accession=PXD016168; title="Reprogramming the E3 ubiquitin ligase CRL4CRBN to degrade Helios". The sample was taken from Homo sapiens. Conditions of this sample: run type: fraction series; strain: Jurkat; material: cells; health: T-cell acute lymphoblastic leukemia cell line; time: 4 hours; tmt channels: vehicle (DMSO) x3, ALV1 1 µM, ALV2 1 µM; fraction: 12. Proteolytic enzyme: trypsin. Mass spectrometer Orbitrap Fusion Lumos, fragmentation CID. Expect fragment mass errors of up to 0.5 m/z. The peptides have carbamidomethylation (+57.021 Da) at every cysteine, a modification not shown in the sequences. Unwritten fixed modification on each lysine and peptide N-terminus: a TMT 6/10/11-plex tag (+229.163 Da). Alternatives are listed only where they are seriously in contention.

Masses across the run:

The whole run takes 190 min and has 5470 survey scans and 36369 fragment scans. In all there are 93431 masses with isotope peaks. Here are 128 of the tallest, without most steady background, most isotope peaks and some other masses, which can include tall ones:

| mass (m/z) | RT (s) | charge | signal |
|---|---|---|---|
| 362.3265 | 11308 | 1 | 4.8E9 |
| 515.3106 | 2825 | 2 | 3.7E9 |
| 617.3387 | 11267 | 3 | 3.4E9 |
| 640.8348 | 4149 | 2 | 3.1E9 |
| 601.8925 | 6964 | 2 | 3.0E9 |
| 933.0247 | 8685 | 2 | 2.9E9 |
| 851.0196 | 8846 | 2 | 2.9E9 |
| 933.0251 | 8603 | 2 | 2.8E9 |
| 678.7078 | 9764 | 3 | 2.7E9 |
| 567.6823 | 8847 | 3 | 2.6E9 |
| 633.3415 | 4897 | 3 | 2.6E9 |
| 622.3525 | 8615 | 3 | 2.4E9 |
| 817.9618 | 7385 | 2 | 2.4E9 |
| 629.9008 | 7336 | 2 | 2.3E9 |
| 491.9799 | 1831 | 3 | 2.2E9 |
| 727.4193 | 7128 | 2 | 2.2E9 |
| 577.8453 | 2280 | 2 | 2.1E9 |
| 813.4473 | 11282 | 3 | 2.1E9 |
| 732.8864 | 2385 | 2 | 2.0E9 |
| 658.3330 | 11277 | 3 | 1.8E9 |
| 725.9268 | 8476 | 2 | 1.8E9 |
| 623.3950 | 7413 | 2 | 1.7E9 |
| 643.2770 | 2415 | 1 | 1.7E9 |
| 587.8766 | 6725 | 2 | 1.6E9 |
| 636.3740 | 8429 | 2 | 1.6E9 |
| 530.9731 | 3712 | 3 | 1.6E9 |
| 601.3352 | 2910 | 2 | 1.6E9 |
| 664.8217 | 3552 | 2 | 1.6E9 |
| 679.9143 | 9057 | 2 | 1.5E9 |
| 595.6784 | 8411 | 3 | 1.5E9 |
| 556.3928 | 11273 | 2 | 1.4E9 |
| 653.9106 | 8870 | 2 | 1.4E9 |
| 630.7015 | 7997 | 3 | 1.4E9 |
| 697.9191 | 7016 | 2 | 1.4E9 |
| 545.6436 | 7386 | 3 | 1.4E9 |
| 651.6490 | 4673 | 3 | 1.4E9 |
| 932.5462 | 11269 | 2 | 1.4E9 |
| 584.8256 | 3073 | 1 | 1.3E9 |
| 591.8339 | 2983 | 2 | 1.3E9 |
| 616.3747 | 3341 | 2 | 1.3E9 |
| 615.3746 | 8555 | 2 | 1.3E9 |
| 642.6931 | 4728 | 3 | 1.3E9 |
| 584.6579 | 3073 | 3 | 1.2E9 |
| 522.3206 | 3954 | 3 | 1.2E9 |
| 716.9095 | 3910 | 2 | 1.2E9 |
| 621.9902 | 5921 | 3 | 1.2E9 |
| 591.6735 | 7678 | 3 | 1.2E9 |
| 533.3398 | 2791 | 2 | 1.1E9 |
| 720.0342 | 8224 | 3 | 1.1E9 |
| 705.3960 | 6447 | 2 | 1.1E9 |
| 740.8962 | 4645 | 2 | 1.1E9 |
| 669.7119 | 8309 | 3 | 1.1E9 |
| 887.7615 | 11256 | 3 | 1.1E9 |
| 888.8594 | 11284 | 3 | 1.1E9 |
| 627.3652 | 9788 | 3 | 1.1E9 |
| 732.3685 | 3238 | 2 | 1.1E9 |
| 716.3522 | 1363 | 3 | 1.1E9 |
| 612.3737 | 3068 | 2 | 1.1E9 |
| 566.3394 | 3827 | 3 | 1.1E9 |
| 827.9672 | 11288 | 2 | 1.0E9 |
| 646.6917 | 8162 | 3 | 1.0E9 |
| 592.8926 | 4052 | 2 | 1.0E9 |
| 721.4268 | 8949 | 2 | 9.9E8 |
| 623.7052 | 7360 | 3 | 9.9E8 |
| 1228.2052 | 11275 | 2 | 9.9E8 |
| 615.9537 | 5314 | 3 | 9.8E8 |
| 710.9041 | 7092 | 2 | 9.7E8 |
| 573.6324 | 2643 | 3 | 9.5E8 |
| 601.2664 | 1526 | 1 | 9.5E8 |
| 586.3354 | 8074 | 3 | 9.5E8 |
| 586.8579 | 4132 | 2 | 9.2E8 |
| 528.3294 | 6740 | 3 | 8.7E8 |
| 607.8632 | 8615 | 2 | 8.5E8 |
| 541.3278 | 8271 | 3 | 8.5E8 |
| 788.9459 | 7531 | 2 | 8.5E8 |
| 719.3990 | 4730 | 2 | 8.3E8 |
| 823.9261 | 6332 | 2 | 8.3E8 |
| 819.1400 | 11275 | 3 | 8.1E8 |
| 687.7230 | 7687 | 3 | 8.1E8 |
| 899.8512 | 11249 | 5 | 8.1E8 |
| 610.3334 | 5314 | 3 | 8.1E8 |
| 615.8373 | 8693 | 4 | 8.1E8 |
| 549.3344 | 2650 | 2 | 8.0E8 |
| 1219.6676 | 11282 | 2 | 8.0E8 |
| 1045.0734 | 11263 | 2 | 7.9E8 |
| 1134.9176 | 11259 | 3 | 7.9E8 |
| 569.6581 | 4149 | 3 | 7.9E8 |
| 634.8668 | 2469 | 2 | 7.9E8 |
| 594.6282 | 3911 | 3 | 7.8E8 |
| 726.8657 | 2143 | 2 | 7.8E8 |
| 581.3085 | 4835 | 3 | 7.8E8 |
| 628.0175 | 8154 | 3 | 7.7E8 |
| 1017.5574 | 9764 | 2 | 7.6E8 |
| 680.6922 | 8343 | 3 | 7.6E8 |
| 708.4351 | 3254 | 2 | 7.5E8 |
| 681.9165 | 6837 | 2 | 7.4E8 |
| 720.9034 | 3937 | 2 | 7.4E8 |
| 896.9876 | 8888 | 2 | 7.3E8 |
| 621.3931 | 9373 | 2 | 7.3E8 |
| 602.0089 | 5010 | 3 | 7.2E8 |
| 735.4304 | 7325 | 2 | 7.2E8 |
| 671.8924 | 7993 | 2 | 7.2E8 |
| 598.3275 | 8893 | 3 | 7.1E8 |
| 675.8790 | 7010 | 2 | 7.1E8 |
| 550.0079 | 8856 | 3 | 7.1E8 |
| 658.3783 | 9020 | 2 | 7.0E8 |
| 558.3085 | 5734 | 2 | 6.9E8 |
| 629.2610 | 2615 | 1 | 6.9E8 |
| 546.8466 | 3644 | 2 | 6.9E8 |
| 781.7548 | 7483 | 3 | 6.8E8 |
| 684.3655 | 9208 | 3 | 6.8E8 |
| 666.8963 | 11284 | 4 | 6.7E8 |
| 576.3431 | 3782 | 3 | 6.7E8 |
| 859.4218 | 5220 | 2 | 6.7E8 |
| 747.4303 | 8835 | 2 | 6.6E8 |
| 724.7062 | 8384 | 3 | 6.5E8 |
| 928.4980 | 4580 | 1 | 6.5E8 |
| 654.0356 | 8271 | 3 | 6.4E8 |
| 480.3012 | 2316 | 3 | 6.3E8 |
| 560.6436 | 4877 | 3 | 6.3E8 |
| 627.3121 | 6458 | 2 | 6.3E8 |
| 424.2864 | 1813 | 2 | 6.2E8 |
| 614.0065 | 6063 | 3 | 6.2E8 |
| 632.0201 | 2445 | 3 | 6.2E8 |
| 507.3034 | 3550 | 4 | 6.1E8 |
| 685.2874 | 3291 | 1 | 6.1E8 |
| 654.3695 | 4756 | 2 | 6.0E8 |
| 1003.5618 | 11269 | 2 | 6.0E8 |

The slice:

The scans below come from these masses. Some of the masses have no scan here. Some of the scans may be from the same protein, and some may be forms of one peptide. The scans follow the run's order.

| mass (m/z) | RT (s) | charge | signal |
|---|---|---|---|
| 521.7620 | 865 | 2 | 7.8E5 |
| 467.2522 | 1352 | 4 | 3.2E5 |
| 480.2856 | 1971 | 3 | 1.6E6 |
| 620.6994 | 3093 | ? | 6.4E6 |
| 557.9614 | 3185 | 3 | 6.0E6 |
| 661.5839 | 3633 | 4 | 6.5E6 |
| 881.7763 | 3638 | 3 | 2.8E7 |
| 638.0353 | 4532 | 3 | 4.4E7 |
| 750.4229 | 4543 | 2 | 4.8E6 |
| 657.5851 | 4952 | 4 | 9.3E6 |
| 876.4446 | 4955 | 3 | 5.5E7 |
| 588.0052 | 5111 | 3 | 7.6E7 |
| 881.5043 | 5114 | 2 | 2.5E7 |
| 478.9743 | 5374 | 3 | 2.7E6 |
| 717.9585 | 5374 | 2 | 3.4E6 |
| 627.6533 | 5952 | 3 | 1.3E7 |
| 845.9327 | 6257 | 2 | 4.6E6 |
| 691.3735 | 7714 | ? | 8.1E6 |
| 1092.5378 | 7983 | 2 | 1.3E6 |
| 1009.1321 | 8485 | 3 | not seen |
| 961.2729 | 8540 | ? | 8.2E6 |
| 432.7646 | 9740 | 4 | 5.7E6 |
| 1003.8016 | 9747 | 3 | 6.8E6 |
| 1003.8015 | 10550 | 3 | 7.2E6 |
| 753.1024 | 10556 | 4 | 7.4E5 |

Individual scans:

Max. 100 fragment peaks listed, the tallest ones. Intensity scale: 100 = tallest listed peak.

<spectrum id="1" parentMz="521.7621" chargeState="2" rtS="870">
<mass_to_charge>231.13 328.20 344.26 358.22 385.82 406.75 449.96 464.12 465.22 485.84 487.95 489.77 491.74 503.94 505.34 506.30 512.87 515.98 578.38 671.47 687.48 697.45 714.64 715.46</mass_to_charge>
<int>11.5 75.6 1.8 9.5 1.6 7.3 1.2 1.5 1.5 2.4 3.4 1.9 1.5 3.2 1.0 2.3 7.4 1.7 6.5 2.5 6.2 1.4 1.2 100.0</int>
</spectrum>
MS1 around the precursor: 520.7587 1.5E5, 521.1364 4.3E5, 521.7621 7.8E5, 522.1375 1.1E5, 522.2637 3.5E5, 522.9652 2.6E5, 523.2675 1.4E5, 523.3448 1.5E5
Rank 1: YGQHPPD (prob. 0.98)
Fragment assignments:
  715.46 b4
  328.20 y3
  231.13 y2
  358.22 b4²⁺
  512.87 p-H2O²⁺
  406.75 b5²⁺
  578.38 b3
  687.48 a4

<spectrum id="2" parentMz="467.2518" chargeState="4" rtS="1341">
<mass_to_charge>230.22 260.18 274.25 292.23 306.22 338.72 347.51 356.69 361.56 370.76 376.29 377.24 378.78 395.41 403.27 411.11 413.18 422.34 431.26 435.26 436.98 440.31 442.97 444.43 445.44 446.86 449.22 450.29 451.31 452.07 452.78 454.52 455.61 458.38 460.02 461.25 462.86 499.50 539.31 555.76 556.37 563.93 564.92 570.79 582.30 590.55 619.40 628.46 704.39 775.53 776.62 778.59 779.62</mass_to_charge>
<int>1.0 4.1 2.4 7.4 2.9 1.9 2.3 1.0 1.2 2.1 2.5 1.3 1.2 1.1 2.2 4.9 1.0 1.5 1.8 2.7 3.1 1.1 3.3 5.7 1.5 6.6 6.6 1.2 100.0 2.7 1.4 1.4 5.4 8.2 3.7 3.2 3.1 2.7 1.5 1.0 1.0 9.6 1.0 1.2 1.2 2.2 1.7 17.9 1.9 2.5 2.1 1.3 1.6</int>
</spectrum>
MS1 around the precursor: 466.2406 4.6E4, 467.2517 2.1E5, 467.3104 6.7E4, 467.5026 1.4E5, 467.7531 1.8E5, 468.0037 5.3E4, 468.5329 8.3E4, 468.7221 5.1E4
Rank 1: no reliable match

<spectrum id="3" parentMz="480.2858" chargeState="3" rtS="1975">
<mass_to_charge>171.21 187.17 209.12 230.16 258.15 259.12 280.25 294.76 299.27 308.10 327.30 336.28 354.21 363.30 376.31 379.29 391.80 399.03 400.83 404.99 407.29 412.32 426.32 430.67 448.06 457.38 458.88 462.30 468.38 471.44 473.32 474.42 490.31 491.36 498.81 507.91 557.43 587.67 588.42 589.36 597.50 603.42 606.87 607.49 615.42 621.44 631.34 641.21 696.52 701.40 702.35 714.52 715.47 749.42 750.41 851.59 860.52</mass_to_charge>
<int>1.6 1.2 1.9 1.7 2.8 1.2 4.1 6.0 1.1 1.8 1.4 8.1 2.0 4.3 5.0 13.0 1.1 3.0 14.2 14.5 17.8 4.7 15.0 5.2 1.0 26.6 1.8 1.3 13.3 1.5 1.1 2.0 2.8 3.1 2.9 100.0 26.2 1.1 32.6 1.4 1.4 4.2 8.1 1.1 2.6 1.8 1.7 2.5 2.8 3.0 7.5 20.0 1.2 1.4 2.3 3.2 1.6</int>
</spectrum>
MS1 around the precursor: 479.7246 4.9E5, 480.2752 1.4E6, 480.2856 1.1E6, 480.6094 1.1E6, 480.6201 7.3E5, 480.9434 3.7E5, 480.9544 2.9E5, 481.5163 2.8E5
Rank 1: ANISVHPDK (prob. 0.98)
Fragment assignments:
  588.42 y3
  714.52 b5
  426.32 b6²⁺
  294.76 y3²⁺
  376.31 y1
  363.30 y4²⁺
  851.59 b6
  491.36 y2
  696.52 b5-H2O
  615.42 b4
  354.21 y4-H2O²⁺
  589.36 y3 M+1
  715.47 b5 M+1

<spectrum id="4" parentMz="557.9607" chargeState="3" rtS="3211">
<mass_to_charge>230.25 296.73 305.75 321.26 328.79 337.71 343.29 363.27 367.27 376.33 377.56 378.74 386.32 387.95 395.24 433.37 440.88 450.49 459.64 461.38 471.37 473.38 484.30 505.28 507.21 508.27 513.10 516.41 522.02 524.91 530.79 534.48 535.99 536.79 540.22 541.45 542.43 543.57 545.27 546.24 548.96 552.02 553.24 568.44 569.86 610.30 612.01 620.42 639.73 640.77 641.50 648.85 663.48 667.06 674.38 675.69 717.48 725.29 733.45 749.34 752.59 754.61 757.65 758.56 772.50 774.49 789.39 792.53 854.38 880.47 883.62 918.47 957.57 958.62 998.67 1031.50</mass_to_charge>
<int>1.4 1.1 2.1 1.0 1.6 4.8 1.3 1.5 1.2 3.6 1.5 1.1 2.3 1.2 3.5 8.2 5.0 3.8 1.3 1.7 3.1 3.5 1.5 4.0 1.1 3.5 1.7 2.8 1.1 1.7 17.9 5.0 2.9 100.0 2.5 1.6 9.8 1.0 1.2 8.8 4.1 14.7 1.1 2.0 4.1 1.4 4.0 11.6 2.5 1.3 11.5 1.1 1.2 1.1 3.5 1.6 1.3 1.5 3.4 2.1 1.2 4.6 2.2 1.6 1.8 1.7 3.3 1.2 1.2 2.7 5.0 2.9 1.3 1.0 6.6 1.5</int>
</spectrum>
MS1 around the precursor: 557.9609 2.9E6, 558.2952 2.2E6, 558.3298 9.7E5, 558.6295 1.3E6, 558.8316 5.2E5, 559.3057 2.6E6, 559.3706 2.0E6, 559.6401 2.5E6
Rank 1: IQAVLEDHSQM(+15.99)R (prob. 0.99)
Fragment assignments:
  552.02 p-H2O³⁺
  641.50 b4
  542.43 b3
  433.37 b6-H2O²⁺
  998.67 b7
  883.62 b6
  337.71 y5²⁺
  754.61 b5
  612.01 b9²⁺
  395.24 y6²⁺
  674.38 y5
  789.39 y6
  471.37 b2
  918.47 y7
  516.41 y8²⁺
  386.32 y6-H2O²⁺
  543.57 b3 M+1

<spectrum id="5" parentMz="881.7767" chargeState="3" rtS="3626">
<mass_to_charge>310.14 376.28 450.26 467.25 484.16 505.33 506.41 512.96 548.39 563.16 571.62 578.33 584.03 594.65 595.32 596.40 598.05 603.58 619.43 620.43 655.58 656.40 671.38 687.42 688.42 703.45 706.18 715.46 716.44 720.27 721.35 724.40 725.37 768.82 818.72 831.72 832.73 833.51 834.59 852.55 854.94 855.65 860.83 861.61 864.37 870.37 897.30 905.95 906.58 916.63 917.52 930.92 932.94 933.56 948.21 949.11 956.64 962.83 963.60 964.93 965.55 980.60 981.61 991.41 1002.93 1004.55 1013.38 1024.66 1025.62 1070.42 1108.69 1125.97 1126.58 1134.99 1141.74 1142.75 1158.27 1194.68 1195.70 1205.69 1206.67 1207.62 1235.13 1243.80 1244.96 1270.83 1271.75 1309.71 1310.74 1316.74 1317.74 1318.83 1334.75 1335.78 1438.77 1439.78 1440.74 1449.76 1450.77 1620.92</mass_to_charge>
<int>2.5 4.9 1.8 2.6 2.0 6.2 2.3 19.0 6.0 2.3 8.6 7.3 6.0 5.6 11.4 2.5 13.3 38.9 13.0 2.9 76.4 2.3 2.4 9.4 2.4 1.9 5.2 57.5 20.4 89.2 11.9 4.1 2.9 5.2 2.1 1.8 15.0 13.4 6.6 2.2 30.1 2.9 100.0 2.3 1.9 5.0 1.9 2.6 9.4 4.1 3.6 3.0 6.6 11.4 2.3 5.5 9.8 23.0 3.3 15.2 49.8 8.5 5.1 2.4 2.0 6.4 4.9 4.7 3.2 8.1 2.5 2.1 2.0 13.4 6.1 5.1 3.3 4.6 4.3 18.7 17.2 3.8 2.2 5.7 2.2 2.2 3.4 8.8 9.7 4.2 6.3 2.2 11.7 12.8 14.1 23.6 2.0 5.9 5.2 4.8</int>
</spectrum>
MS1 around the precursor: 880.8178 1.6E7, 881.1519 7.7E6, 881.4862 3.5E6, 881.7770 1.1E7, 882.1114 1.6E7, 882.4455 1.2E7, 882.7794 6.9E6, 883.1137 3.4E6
Rank 1: YGQHPPDAVDEPQM(+15.99)LTNEK (prob. 0.99)
Fragment assignments:
  720.27 b11²⁺
  655.58 b10²⁺
  715.46 b4
  603.58 y8²⁺
  962.83 b15²⁺
  716.44 b4 M+1
  512.96 b7²⁺
  1205.69 y8
  1206.67 y8 M+1
  964.93 y15²⁺
  832.73 b13²⁺
  1438.77 b11
  833.51 y5
  1134.99 b18²⁺
  598.05 b9²⁺
  619.43 y3
  1334.75 y9
  687.42 a4
  1309.71 b10
  980.60 y6
  1070.42 b17²⁺
  578.33 b3
  834.59 y5 M+1
  1317.74 y9-NH3
  505.33 y2
  548.39 b8²⁺
  1449.76 y10
  1450.77 y10 M+1
  981.61 y6 M+1
  376.28 y1
  1194.68 b9
  1195.70 b9 M+1
  1316.74 y9-H2O
  916.63 y14²⁺
  620.43 y3 M+1
  905.95 b14²⁺
  1108.69 y7
  506.41 y2 M+1
  1318.83 y9-NH3 M+1
  450.26 b2

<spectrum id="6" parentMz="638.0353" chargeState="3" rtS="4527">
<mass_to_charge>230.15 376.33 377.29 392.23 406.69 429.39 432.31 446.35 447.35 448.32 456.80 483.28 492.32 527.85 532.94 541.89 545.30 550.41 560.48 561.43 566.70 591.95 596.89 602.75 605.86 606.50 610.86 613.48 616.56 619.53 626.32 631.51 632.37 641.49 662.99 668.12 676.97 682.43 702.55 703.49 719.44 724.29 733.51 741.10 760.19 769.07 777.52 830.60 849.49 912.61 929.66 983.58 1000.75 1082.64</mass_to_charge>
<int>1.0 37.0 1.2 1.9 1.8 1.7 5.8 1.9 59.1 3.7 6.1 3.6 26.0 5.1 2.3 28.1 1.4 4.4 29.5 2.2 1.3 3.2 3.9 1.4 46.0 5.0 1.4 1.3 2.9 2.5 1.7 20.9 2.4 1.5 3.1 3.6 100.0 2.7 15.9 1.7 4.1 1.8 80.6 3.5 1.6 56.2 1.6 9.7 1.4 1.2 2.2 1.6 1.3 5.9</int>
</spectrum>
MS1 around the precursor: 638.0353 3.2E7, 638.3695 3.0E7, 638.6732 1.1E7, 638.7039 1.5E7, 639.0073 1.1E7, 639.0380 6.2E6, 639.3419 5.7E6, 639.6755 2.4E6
Rank 1: SDIHTEAVQAALAK (prob. 0.99)
Fragment assignments:
  676.97 b11²⁺
  733.51 b12²⁺
  447.35 y2
  769.07 b13²⁺
  605.86 b9²⁺
  376.33 y1
  560.48 y3
  541.89 b8²⁺
  492.32 b7²⁺
  631.51 y4
  702.55 y5
  830.60 y6
  1082.64 b8
  432.31 b2
  596.89 b9-H2O²⁺
  448.32 y2 M+1
  483.28 b7-H2O²⁺
  741.10 y12²⁺
  682.43 b4
  632.37 y4 M+1
  929.66 y7
  561.43 y3 M+1
  703.49 y5 M+1
  983.58 b7
  377.29 y1 M+1

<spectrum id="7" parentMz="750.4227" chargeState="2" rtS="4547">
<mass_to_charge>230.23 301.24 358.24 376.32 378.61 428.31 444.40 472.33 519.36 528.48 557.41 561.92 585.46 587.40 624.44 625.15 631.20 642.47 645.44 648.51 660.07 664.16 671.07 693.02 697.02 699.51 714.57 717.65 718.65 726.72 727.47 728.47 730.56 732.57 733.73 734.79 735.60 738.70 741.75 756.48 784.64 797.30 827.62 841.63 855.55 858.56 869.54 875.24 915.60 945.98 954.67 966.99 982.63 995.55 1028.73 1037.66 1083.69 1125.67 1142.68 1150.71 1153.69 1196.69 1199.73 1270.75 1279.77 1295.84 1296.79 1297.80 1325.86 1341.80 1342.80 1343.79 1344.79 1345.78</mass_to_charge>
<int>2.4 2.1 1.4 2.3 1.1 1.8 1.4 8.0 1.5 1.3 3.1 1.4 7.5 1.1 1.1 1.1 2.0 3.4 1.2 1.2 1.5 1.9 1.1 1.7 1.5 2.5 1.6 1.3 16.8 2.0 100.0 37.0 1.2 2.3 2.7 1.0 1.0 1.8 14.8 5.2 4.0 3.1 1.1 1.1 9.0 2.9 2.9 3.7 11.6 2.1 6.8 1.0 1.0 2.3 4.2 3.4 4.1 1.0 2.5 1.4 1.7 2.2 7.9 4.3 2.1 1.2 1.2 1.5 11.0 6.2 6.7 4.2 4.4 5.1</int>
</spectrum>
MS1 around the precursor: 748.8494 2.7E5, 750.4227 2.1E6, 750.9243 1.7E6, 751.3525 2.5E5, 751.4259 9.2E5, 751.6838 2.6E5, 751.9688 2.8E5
Rank 1: AGNLGGGVVT(+27.99)IER (prob. 0.85)
Fragment assignments:
  727.47 y6-NH3
  728.47 y6-NH3 M+1
  741.75 p-H2O²⁺
  915.60 y9
  1325.86 b12
  855.55 b8
  472.33 b3
  1199.73 y12
  585.46 b4
  954.67 b9
  756.48 b7
  1028.73 y10
  1083.69 b10
  642.47 b5
  557.41 a4
  858.56 y8
  699.51 b6
  1142.68 y11
  1196.69 b11
  301.24 b1

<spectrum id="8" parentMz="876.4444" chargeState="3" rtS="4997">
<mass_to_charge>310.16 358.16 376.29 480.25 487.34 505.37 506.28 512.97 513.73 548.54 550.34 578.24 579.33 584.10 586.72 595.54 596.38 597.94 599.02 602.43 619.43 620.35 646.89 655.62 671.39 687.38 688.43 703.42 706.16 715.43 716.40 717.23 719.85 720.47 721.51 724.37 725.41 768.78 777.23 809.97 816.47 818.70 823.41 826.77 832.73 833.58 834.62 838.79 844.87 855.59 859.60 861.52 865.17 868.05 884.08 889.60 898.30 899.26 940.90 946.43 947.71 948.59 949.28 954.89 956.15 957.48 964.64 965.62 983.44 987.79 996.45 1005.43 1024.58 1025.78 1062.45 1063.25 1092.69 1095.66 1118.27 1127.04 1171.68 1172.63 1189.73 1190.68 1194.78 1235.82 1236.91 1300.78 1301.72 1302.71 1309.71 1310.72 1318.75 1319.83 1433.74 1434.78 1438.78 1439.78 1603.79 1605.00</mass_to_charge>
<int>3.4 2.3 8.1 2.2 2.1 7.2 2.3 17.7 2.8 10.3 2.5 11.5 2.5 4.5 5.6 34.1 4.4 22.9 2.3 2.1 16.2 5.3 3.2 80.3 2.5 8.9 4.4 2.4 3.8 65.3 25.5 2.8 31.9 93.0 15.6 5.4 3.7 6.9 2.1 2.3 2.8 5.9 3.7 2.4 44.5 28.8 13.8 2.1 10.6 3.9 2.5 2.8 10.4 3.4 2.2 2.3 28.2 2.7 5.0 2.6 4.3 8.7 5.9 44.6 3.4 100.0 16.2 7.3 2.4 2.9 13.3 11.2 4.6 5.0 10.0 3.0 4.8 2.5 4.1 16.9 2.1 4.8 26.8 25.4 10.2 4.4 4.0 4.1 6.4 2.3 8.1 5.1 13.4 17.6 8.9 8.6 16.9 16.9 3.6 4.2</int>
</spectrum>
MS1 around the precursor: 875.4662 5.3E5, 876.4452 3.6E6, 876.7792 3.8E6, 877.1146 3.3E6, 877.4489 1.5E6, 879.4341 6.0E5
Against scan 5, this peptide measures about 16.00 Da lighter. Recurring here: that scan's b10²⁺, b11, b11²⁺, b13²⁺, y1, y2, y3 and y5. Shifted by that mass, divided by the ion's charge: scan 5's b14²⁺ to 898.30, b15²⁺ to 954.89, b17²⁺ to 1062.45, y6 to 964.64, y7 to 1092.69.
Rank 1: YGQHPPDAVDEPQMLTNEK (prob. 0.99)
Fragment assignments:
  957.48 y15²⁺
  720.47 y4
  655.62 b10²⁺
  715.43 b4
  954.89 b15²⁺
  832.73 b13²⁺
  595.54 y8²⁺
  719.85 b11²⁺
  833.58 y5
  898.30 b14²⁺
  1189.73 y8
  716.40 b4 M+1
  1190.68 y8 M+1
  597.94 b9²⁺
  512.97 b7²⁺
  1438.78 b11
  1439.78 b11 M+1
  619.43 y3
  964.64 y6
  721.51 y4 M+1
  834.62 y5 M+1
  1318.75 y9
  578.24 b3
  1005.43 b16²⁺
  548.54 b8²⁺
  1194.78 b9
  1062.45 b17²⁺
  1433.74 y10
  687.38 a4
  1434.78 y10 M+1
  376.29 y1
  1309.71 b10
  965.62 y6 M+1
  505.37 y2
  1301.72 y9-NH3
  620.35 y3 M+1
  1310.72 b10 M+1
  1025.78 y16²⁺
  1092.69 y7
  1024.58 b7
  1300.78 y9-H2O
  1603.79 y12
  550.34 a3
  579.33 b3 M+1
  1095.66 b8
  703.42 y4-NH3
  506.28 y2 M+1
  1302.71 y9-NH3 M+1
  602.43 y3-NH3
  1171.68 y8-H2O
  487.34 y2-H2O

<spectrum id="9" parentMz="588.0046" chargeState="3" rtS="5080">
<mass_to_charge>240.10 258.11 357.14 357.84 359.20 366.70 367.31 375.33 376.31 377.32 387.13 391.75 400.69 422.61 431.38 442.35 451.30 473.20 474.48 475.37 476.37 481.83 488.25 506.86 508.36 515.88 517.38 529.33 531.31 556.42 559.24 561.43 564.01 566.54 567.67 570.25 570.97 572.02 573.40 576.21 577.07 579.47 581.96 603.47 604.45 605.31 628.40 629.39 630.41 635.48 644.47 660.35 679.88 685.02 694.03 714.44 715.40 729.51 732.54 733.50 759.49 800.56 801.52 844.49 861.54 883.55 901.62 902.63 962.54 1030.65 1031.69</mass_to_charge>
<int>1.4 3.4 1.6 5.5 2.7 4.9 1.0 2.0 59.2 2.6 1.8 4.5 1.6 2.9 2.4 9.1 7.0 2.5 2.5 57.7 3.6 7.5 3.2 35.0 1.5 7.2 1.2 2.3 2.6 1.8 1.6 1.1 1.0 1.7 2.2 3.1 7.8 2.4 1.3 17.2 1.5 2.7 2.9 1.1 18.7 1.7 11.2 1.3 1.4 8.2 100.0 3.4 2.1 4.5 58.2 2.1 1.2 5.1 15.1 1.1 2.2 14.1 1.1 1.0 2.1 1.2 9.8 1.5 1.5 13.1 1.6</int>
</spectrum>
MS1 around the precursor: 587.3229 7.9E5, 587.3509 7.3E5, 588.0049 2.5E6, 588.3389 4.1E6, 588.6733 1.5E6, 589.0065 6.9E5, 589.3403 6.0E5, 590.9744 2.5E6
Rank 1: EGIVTATEQEVK (prob. 0.99)
Fragment assignments:
  644.47 b10²⁺
  376.31 y1
  694.03 b11²⁺
  475.37 y2
  506.86 b8-H2O²⁺
  604.45 y3
  732.54 y4
  800.56 b6
  1030.65 b8
  628.40 b4
  901.62 b7
  442.35 b7-H2O²⁺
  635.48 b10-H2O²⁺
  570.97 b9-H2O²⁺
  481.83 y6²⁺
  515.88 b8²⁺
  451.30 b7²⁺
  729.51 b5
  685.02 b11-H2O²⁺
  476.37 y2 M+1
  359.20 b1
  377.32 y1 M+1
  431.38 y5²⁺
  529.33 b3
  861.54 y5
  714.44 y4-H2O
  605.31 y3 M+1
  1031.69 b8 M+1
  902.63 b7 M+1
  629.39 b4 M+1
  715.40 y4-H2O M+1
  733.50 y4 M+1
  801.52 b6 M+1

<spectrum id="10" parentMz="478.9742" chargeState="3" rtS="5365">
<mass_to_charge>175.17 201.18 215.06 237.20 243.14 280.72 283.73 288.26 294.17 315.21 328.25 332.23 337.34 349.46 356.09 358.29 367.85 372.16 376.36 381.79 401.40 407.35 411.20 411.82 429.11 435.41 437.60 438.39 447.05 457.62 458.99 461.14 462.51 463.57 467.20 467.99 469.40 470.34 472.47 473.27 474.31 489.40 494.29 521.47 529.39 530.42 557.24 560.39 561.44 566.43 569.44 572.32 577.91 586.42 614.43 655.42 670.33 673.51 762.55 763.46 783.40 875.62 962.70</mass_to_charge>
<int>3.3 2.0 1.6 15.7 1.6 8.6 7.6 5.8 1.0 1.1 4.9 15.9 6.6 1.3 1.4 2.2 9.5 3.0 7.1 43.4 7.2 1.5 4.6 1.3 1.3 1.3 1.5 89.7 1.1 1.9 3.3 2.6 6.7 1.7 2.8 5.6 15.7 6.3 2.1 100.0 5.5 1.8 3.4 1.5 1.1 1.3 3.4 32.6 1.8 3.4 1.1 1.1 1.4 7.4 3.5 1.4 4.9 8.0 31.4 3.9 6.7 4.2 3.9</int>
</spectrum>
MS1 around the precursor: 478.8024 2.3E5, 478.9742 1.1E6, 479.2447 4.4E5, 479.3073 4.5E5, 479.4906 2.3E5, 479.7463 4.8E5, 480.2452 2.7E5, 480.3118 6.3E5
Rank 1: APAPPVLSPK (prob. 0.99)
Fragment assignments:
  438.39 b7²⁺
  381.79 b6²⁺
  560.39 y3
  762.55 b6
  332.23 b5²⁺
  237.20 y2²⁺
  469.40 b3
  280.72 y3²⁺
  673.51 y4
  376.36 y1
  337.34 y4²⁺
  470.34 b3 M+1
  875.62 b7
  962.70 b8
  763.46 b6 M+1
  566.43 b4
  358.29 y1-H2O
  561.44 y3 M+1

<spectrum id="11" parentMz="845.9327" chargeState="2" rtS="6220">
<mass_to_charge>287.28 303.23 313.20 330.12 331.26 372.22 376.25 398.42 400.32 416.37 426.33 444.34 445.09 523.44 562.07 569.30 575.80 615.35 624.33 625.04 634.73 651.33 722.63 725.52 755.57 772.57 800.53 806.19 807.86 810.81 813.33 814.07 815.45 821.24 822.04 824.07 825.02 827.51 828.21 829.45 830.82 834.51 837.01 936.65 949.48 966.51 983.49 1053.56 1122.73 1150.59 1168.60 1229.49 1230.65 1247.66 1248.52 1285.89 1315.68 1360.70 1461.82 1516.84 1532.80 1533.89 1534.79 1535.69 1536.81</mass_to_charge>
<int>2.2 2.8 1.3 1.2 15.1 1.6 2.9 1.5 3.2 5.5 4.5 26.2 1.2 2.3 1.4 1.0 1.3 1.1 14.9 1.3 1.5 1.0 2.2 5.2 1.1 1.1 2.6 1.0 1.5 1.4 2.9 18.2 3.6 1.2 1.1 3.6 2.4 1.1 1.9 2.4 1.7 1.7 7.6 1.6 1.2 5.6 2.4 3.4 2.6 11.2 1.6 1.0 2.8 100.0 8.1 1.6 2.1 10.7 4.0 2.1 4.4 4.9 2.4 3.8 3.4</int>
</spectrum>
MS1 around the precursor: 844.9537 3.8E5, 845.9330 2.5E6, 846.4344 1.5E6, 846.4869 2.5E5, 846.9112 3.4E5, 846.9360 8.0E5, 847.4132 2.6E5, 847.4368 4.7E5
Rank 1: TLPPSPNWYCAR (prob. 0.99)
Fragment assignments:
  1247.66 y10
  444.34 b2
  331.26 b1
  624.33 y10²⁺
  1150.59 y9
  1360.70 y11
  1248.52 y10 M+1
  837.01 p-H2O²⁺
  966.51 y7
  416.37 a2
  725.52 b5
  426.33 b2-H2O
  1053.56 y8
  303.23 a1
  1230.65 y10-NH3
  1122.73 b8
  523.44 b3-H2O
  1516.84 b11
  569.30 y4

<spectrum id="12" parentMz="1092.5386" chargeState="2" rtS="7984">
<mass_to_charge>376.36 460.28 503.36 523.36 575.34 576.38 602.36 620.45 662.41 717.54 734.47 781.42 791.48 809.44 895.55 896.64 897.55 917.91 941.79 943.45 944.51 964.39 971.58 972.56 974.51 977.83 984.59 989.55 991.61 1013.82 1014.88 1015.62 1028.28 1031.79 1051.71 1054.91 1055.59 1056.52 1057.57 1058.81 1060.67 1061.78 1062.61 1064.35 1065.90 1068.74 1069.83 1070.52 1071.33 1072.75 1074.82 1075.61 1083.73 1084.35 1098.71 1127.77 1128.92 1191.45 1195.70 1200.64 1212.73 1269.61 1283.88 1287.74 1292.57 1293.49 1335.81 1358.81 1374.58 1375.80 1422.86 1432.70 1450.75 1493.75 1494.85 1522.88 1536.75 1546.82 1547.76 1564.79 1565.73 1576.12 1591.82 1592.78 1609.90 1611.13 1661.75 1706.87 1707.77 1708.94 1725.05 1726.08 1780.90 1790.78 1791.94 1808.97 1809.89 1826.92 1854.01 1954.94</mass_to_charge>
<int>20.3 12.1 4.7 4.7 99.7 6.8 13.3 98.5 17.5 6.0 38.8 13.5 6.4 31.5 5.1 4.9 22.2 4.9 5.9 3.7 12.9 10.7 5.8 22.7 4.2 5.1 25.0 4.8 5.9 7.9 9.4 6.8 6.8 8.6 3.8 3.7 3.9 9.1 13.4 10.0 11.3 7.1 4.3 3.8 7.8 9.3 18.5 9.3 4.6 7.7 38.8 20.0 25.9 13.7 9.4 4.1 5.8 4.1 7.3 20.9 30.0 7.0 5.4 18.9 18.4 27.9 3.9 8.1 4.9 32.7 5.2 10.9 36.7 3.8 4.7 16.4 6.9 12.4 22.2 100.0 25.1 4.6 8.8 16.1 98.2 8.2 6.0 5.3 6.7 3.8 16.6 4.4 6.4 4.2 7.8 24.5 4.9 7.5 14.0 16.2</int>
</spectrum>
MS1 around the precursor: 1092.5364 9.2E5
Rank 1: TEDSFYNNSYNPFK (prob. 0.99)
Fragment assignments:
  1564.79 b11
  575.34 b3
  620.45 y3
  1609.90 y11
  734.47 y4
  1450.75 b10
  1375.80 y9
  809.44 b5
  1212.73 y8
  1083.73 p-H2O²⁺
  1565.73 b11 M+1
  984.59 y6
  1808.97 b13
  972.56 b6
  897.55 y5
  1547.76 b11-NH3
  1200.64 b8
  376.36 y1
  1287.74 b9
  662.41 b4
  1725.05 y12
  1522.88 y10
  1592.78 y11-NH3
  1854.01 y13
  781.42 a5
  944.51 a6
  1546.82 b11-H2O
  460.28 b2
  1432.70 b10-H2O
  1098.71 y7
  1591.82 y11-H2O
  1358.81 y9-NH3
  1791.94 b13-NH3
  1195.70 y8-NH3
  1269.61 b9-H2O
  1536.75 a11
  576.38 b3 M+1
  791.48 b5-H2O
  1780.90 a13
  717.54 y4-NH3
  1661.75 b12
  1706.87 y12-H2O
  1809.89 b13 M+1
  523.36 y2
  1726.08 y12 M+1
  1790.78 b13-H2O

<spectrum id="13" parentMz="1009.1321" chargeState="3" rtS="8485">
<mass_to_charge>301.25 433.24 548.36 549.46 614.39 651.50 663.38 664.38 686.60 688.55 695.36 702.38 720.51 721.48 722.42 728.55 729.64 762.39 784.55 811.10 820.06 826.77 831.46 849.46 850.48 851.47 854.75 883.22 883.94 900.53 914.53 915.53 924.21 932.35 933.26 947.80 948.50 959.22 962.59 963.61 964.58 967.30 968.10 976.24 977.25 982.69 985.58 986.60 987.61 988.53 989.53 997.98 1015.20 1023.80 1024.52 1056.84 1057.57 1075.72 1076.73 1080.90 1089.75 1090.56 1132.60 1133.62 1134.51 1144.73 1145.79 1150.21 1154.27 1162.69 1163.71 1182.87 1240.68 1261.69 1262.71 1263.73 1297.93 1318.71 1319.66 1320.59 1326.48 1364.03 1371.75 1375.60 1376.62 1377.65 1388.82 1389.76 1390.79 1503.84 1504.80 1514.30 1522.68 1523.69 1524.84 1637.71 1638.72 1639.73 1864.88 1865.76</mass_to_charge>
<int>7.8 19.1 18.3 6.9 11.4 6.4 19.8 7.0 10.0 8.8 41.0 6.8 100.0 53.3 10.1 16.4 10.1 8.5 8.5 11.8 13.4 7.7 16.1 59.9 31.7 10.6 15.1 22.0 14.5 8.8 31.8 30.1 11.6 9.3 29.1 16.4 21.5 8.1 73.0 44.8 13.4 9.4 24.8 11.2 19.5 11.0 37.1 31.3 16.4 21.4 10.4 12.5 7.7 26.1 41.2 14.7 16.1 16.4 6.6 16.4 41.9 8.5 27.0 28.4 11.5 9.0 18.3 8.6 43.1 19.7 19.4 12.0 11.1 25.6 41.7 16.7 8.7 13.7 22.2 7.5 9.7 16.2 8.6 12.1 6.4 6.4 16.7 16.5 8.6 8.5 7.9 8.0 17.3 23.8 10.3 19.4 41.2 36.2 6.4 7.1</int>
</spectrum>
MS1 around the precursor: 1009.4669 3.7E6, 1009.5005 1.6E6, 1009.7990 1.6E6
Rank 1: APSENWAM(+15.99)EGGM(+15.99)DPESLLEGDDGK (prob. 0.99)
Fragment assignments:
  720.51 y5
  962.59 y7
  849.46 y6
  721.48 y5 M+1
  963.61 y7 M+1
  985.58 b7
  914.53 b6
  850.48 y6 M+1
  1132.60 b8
  1261.69 b9
  883.22 y15²⁺
  663.38 y4
  1162.69 y9
  1637.71 b13
  433.24 y2
  548.36 y3
  1522.68 b12
  1388.82 y11
  1389.76 y11 M+1
  728.55 b5
  1075.72 y8
  947.80 y16²⁺
  831.46 y6-H2O
  854.75 y14²⁺
  1056.84 y18²⁺
  1318.71 b10
  1375.60 b11
  614.39 b4
  976.24 b16²⁺
  729.64 b5 M+1
  932.35 b15²⁺
  1144.73 y9-H2O or b19-H2O²⁺
  1371.75 y11-NH3
  1503.84 y12
  301.25 b1
  664.38 y4 M+1
  549.46 y3 M+1
  702.38 y5-H2O
  1076.73 y8 M+1
  1376.62 b11 M+1

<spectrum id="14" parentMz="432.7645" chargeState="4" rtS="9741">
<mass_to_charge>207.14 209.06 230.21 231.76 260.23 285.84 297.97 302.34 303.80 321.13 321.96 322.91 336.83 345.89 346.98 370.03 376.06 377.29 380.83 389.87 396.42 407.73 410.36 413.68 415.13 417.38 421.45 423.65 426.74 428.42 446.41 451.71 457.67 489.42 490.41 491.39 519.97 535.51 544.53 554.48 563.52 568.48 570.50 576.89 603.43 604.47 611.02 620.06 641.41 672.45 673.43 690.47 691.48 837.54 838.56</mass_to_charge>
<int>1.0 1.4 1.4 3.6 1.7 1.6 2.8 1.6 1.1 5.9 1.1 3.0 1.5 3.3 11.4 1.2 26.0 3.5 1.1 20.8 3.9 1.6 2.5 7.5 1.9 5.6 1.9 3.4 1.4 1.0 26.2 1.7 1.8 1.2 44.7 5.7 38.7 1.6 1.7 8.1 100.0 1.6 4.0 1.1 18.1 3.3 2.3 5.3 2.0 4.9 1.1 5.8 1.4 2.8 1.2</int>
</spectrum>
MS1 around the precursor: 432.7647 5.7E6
Rank 1: FILSFLHAHGK (prob. 0.99)
Fragment assignments:
  563.52 y8²⁺
  490.41 b2
  519.97 y7²⁺
  446.41 y6²⁺
  376.06 y8³⁺
  389.87 y5²⁺
  603.43 b3
  346.98 y7³⁺
  554.48 y8-H2O²⁺
  690.47 b4
  491.39 b2 M+1
  620.06 y9²⁺
  672.45 b4-H2O
  570.50 y3
  377.29 b1
  604.47 b3 M+1
  837.54 b5
  410.36 b5-H2O²⁺
  611.02 y9-H2O²⁺
  641.41 y4
  691.48 b4 M+1
  838.56 b5 M+1
  673.43 b4-H2O M+1

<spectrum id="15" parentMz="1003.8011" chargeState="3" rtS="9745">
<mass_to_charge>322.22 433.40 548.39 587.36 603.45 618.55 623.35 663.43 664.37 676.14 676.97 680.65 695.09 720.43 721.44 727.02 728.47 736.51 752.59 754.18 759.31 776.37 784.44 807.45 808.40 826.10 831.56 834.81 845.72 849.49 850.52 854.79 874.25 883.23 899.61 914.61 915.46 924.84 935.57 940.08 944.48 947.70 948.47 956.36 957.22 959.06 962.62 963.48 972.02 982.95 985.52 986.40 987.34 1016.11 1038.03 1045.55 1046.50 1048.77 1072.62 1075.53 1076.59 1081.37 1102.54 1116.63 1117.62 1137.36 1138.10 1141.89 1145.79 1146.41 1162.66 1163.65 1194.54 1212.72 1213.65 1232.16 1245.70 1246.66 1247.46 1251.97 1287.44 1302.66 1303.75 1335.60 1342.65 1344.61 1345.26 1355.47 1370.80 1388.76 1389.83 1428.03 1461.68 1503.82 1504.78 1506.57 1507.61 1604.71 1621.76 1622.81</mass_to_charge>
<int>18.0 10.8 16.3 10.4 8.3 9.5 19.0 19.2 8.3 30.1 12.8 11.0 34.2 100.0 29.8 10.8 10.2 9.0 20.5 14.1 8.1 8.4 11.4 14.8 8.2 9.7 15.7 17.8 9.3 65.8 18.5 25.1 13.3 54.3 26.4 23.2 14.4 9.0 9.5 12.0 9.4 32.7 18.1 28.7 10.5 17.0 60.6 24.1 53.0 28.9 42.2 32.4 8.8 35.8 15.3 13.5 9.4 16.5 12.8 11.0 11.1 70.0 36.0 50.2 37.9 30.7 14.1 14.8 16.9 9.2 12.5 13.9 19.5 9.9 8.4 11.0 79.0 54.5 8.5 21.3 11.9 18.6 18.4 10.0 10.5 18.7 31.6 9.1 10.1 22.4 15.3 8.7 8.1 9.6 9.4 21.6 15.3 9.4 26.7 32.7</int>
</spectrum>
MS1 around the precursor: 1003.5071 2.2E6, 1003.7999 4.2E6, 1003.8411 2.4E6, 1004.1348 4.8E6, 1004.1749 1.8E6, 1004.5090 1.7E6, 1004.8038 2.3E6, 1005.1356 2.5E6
Against scan 13, the neutral mass is about 15.99 Da lighter. Shared peaks include scan 13's y7, y8, y9, y11, y12, y14²⁺, y15²⁺ and y16²⁺. Shifted by that mass, divided by the ion's charge: scan 13's b8 to 1116.63, b9 to 1245.70, b10 to 1302.66, b13 to 1621.76, y18²⁺ to 1048.77.
Rank 1: APSENWAMEGGM(+15.99)DPESLLEGDDGK (prob. 0.99)
Fragment assignments:
  720.43 y5
  1245.70 b9
  1081.37 b18²⁺
  849.49 y6
  962.62 y7
  1246.66 b9 M+1
  883.23 y15²⁺
  1116.63 b8
  985.52 b7
  1117.62 b8 M+1
  695.09 y11²⁺
  947.70 y16²⁺
  1622.81 b13 M+1
  986.40 b7 M+1
  721.44 y5 M+1
  1621.76 b13
  854.79 y14²⁺
  963.48 y7 M+1
  914.61 b6
  1388.76 y11
  752.59 y12²⁺
  663.43 y4
  1302.66 b10
  850.52 y6 M+1
  1303.75 b10 M+1
  1145.79 b19²⁺
  1048.77 y18²⁺
  548.39 y3
  1389.83 y11 M+1
  1141.89 y19²⁺
  915.46 b6 M+1
  754.18 b12²⁺
  1162.66 y9
  1075.53 y8
  433.40 y2
  1342.65 b11-NH3
  728.47 b5
  1370.80 y11-H2O
  826.10 y13²⁺
  1503.82 y12
  1504.78 y12 M+1
  1355.47 y23²⁺
  664.37 y4 M+1

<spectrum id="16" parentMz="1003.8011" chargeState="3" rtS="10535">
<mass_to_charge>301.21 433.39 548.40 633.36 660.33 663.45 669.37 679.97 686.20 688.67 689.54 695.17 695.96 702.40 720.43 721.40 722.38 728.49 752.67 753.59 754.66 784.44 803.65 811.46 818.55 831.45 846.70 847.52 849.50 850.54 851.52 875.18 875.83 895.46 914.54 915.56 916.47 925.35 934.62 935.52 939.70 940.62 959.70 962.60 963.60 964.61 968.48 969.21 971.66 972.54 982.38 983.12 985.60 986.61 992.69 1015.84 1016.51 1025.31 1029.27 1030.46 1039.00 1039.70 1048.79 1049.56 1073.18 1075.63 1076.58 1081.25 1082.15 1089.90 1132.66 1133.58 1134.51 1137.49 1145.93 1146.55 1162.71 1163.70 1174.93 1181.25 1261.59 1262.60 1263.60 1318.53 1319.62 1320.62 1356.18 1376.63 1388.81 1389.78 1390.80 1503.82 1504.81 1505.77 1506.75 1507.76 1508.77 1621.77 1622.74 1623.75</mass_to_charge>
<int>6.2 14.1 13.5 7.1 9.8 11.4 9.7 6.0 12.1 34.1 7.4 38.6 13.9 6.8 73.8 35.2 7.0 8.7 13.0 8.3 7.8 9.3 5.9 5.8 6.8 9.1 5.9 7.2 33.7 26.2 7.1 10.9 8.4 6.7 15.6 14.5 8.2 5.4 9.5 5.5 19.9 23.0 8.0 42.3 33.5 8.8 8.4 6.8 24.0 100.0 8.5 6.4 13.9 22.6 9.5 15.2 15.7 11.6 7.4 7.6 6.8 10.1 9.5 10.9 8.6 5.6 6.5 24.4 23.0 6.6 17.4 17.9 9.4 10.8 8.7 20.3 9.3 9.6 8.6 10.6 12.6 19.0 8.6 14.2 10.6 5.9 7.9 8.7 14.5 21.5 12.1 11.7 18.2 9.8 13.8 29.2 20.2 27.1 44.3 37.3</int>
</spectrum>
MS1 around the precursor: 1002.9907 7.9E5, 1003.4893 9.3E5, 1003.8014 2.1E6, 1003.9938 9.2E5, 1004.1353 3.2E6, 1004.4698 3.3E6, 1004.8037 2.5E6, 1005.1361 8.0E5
Same precursor as scan 15, but 13 min later. A modification may sit on another residue here, which would move the fragments between the two sites. The peaks in common include scan 15's y7, y8, y9, y11, y11²⁺, y12, y12²⁺ and y18²⁺.
Rank 1: APSENWAM(+15.99)EGGMDPESLLEGDDGK (prob. 0.98)
Fragment assignments:
  720.43 y5
  962.60 y7
  695.17 y11²⁺
  721.40 y5 M+1
  688.67 b11²⁺
  849.50 y6
  1621.77 b13
  1081.25 b18²⁺
  939.70 y16²⁺
  1132.66 b8
  914.54 b6
  1388.81 y11
  1318.53 b10
  433.39 y2
  985.60 b7
  1506.75 b12
  548.40 y3
  752.67 y12²⁺
  1261.59 b9
  1503.82 y12
  663.45 y4
  875.18 y15²⁺
  1319.62 b10 M+1
  1048.79 y18²⁺
  1162.71 y9
  831.45 y6-H2O
  1145.93 b19²⁺
  728.49 b5
  702.40 y5-H2O
  301.21 b1
  846.70 y14²⁺
  811.46 b13²⁺
  1075.63 y8

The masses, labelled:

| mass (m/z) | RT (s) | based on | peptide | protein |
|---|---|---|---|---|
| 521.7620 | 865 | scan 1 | YGQHPPD | DNMT1 |
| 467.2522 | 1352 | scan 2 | unknown | - |
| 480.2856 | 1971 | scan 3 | ANISVHPDK | GTF3C5 |
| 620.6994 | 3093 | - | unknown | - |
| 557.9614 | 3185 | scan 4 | IQAVLEDHSQM(+15.99)R | SMG6 |
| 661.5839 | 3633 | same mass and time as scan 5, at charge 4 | YGQHPPDAVDEPQM(+15.99)LTNEK | DNMT1 |
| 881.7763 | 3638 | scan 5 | YGQHPPDAVDEPQM(+15.99)LTNEK | DNMT1 |
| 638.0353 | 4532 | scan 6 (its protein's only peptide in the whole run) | SDIHTEAVQAALAK | DIP2B (rests on one peptide) |
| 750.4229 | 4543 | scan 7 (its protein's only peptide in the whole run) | AGNLGGGVVT(+27.99)IER | RPL22 (rests on one peptide) |
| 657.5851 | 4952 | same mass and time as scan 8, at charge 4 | YGQHPPDAVDEPQMLTNEK | DNMT1 |
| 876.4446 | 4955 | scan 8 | YGQHPPDAVDEPQMLTNEK | DNMT1 |
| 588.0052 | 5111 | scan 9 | EGIVTATEQEVK | TRAP1 |
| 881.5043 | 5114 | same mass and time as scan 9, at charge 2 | EGIVTATEQEVK | TRAP1 |
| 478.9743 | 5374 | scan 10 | APAPPVLSPK | EHBP1 |
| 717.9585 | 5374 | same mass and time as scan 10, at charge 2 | APAPPVLSPK | EHBP1 |
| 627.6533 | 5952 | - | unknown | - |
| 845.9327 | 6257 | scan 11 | TLPPSPNWYCAR | GEMIN5 |
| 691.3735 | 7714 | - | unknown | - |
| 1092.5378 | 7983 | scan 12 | TEDSFYNNSYNPFK | EHBP1 |
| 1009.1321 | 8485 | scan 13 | APSENWAM(+15.99)EGGM(+15.99)DPESLLEGDDGK | DNMT1 |
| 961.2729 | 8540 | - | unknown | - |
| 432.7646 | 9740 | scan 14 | FILSFLHAHGK | SMG6 |
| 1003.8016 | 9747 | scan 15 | APSENWAMEGGM(+15.99)DPESLLEGDDGK | DNMT1 |
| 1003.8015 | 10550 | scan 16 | APSENWAM(+15.99)EGGMDPESLLEGDDGK | DNMT1 |
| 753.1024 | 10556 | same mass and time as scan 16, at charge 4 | APSENWAM(+15.99)EGGMDPESLLEGDDGK | DNMT1 |

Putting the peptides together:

- Scans 1, 5, 8, 13, 15 and 16: 3 peptides of DNA (cytosine-5)-methyltransferase 1 (DNMT1, P26358). These scans cover residues 367-385 and 838-861 of its 1616 residues.
- Scans 4 and 14: 2 peptides of Telomerase-binding protein EST1A (SMG6, Q86US8). These scans cover residues 892-902 and 1226-1237 of its 1419 residues.
- Scans 10 and 12: 2 peptides of EH domain-binding protein 1 (EHBP1, Q8NDI1). These scans cover residues 299-312 and 401-410 of its 1231 residues.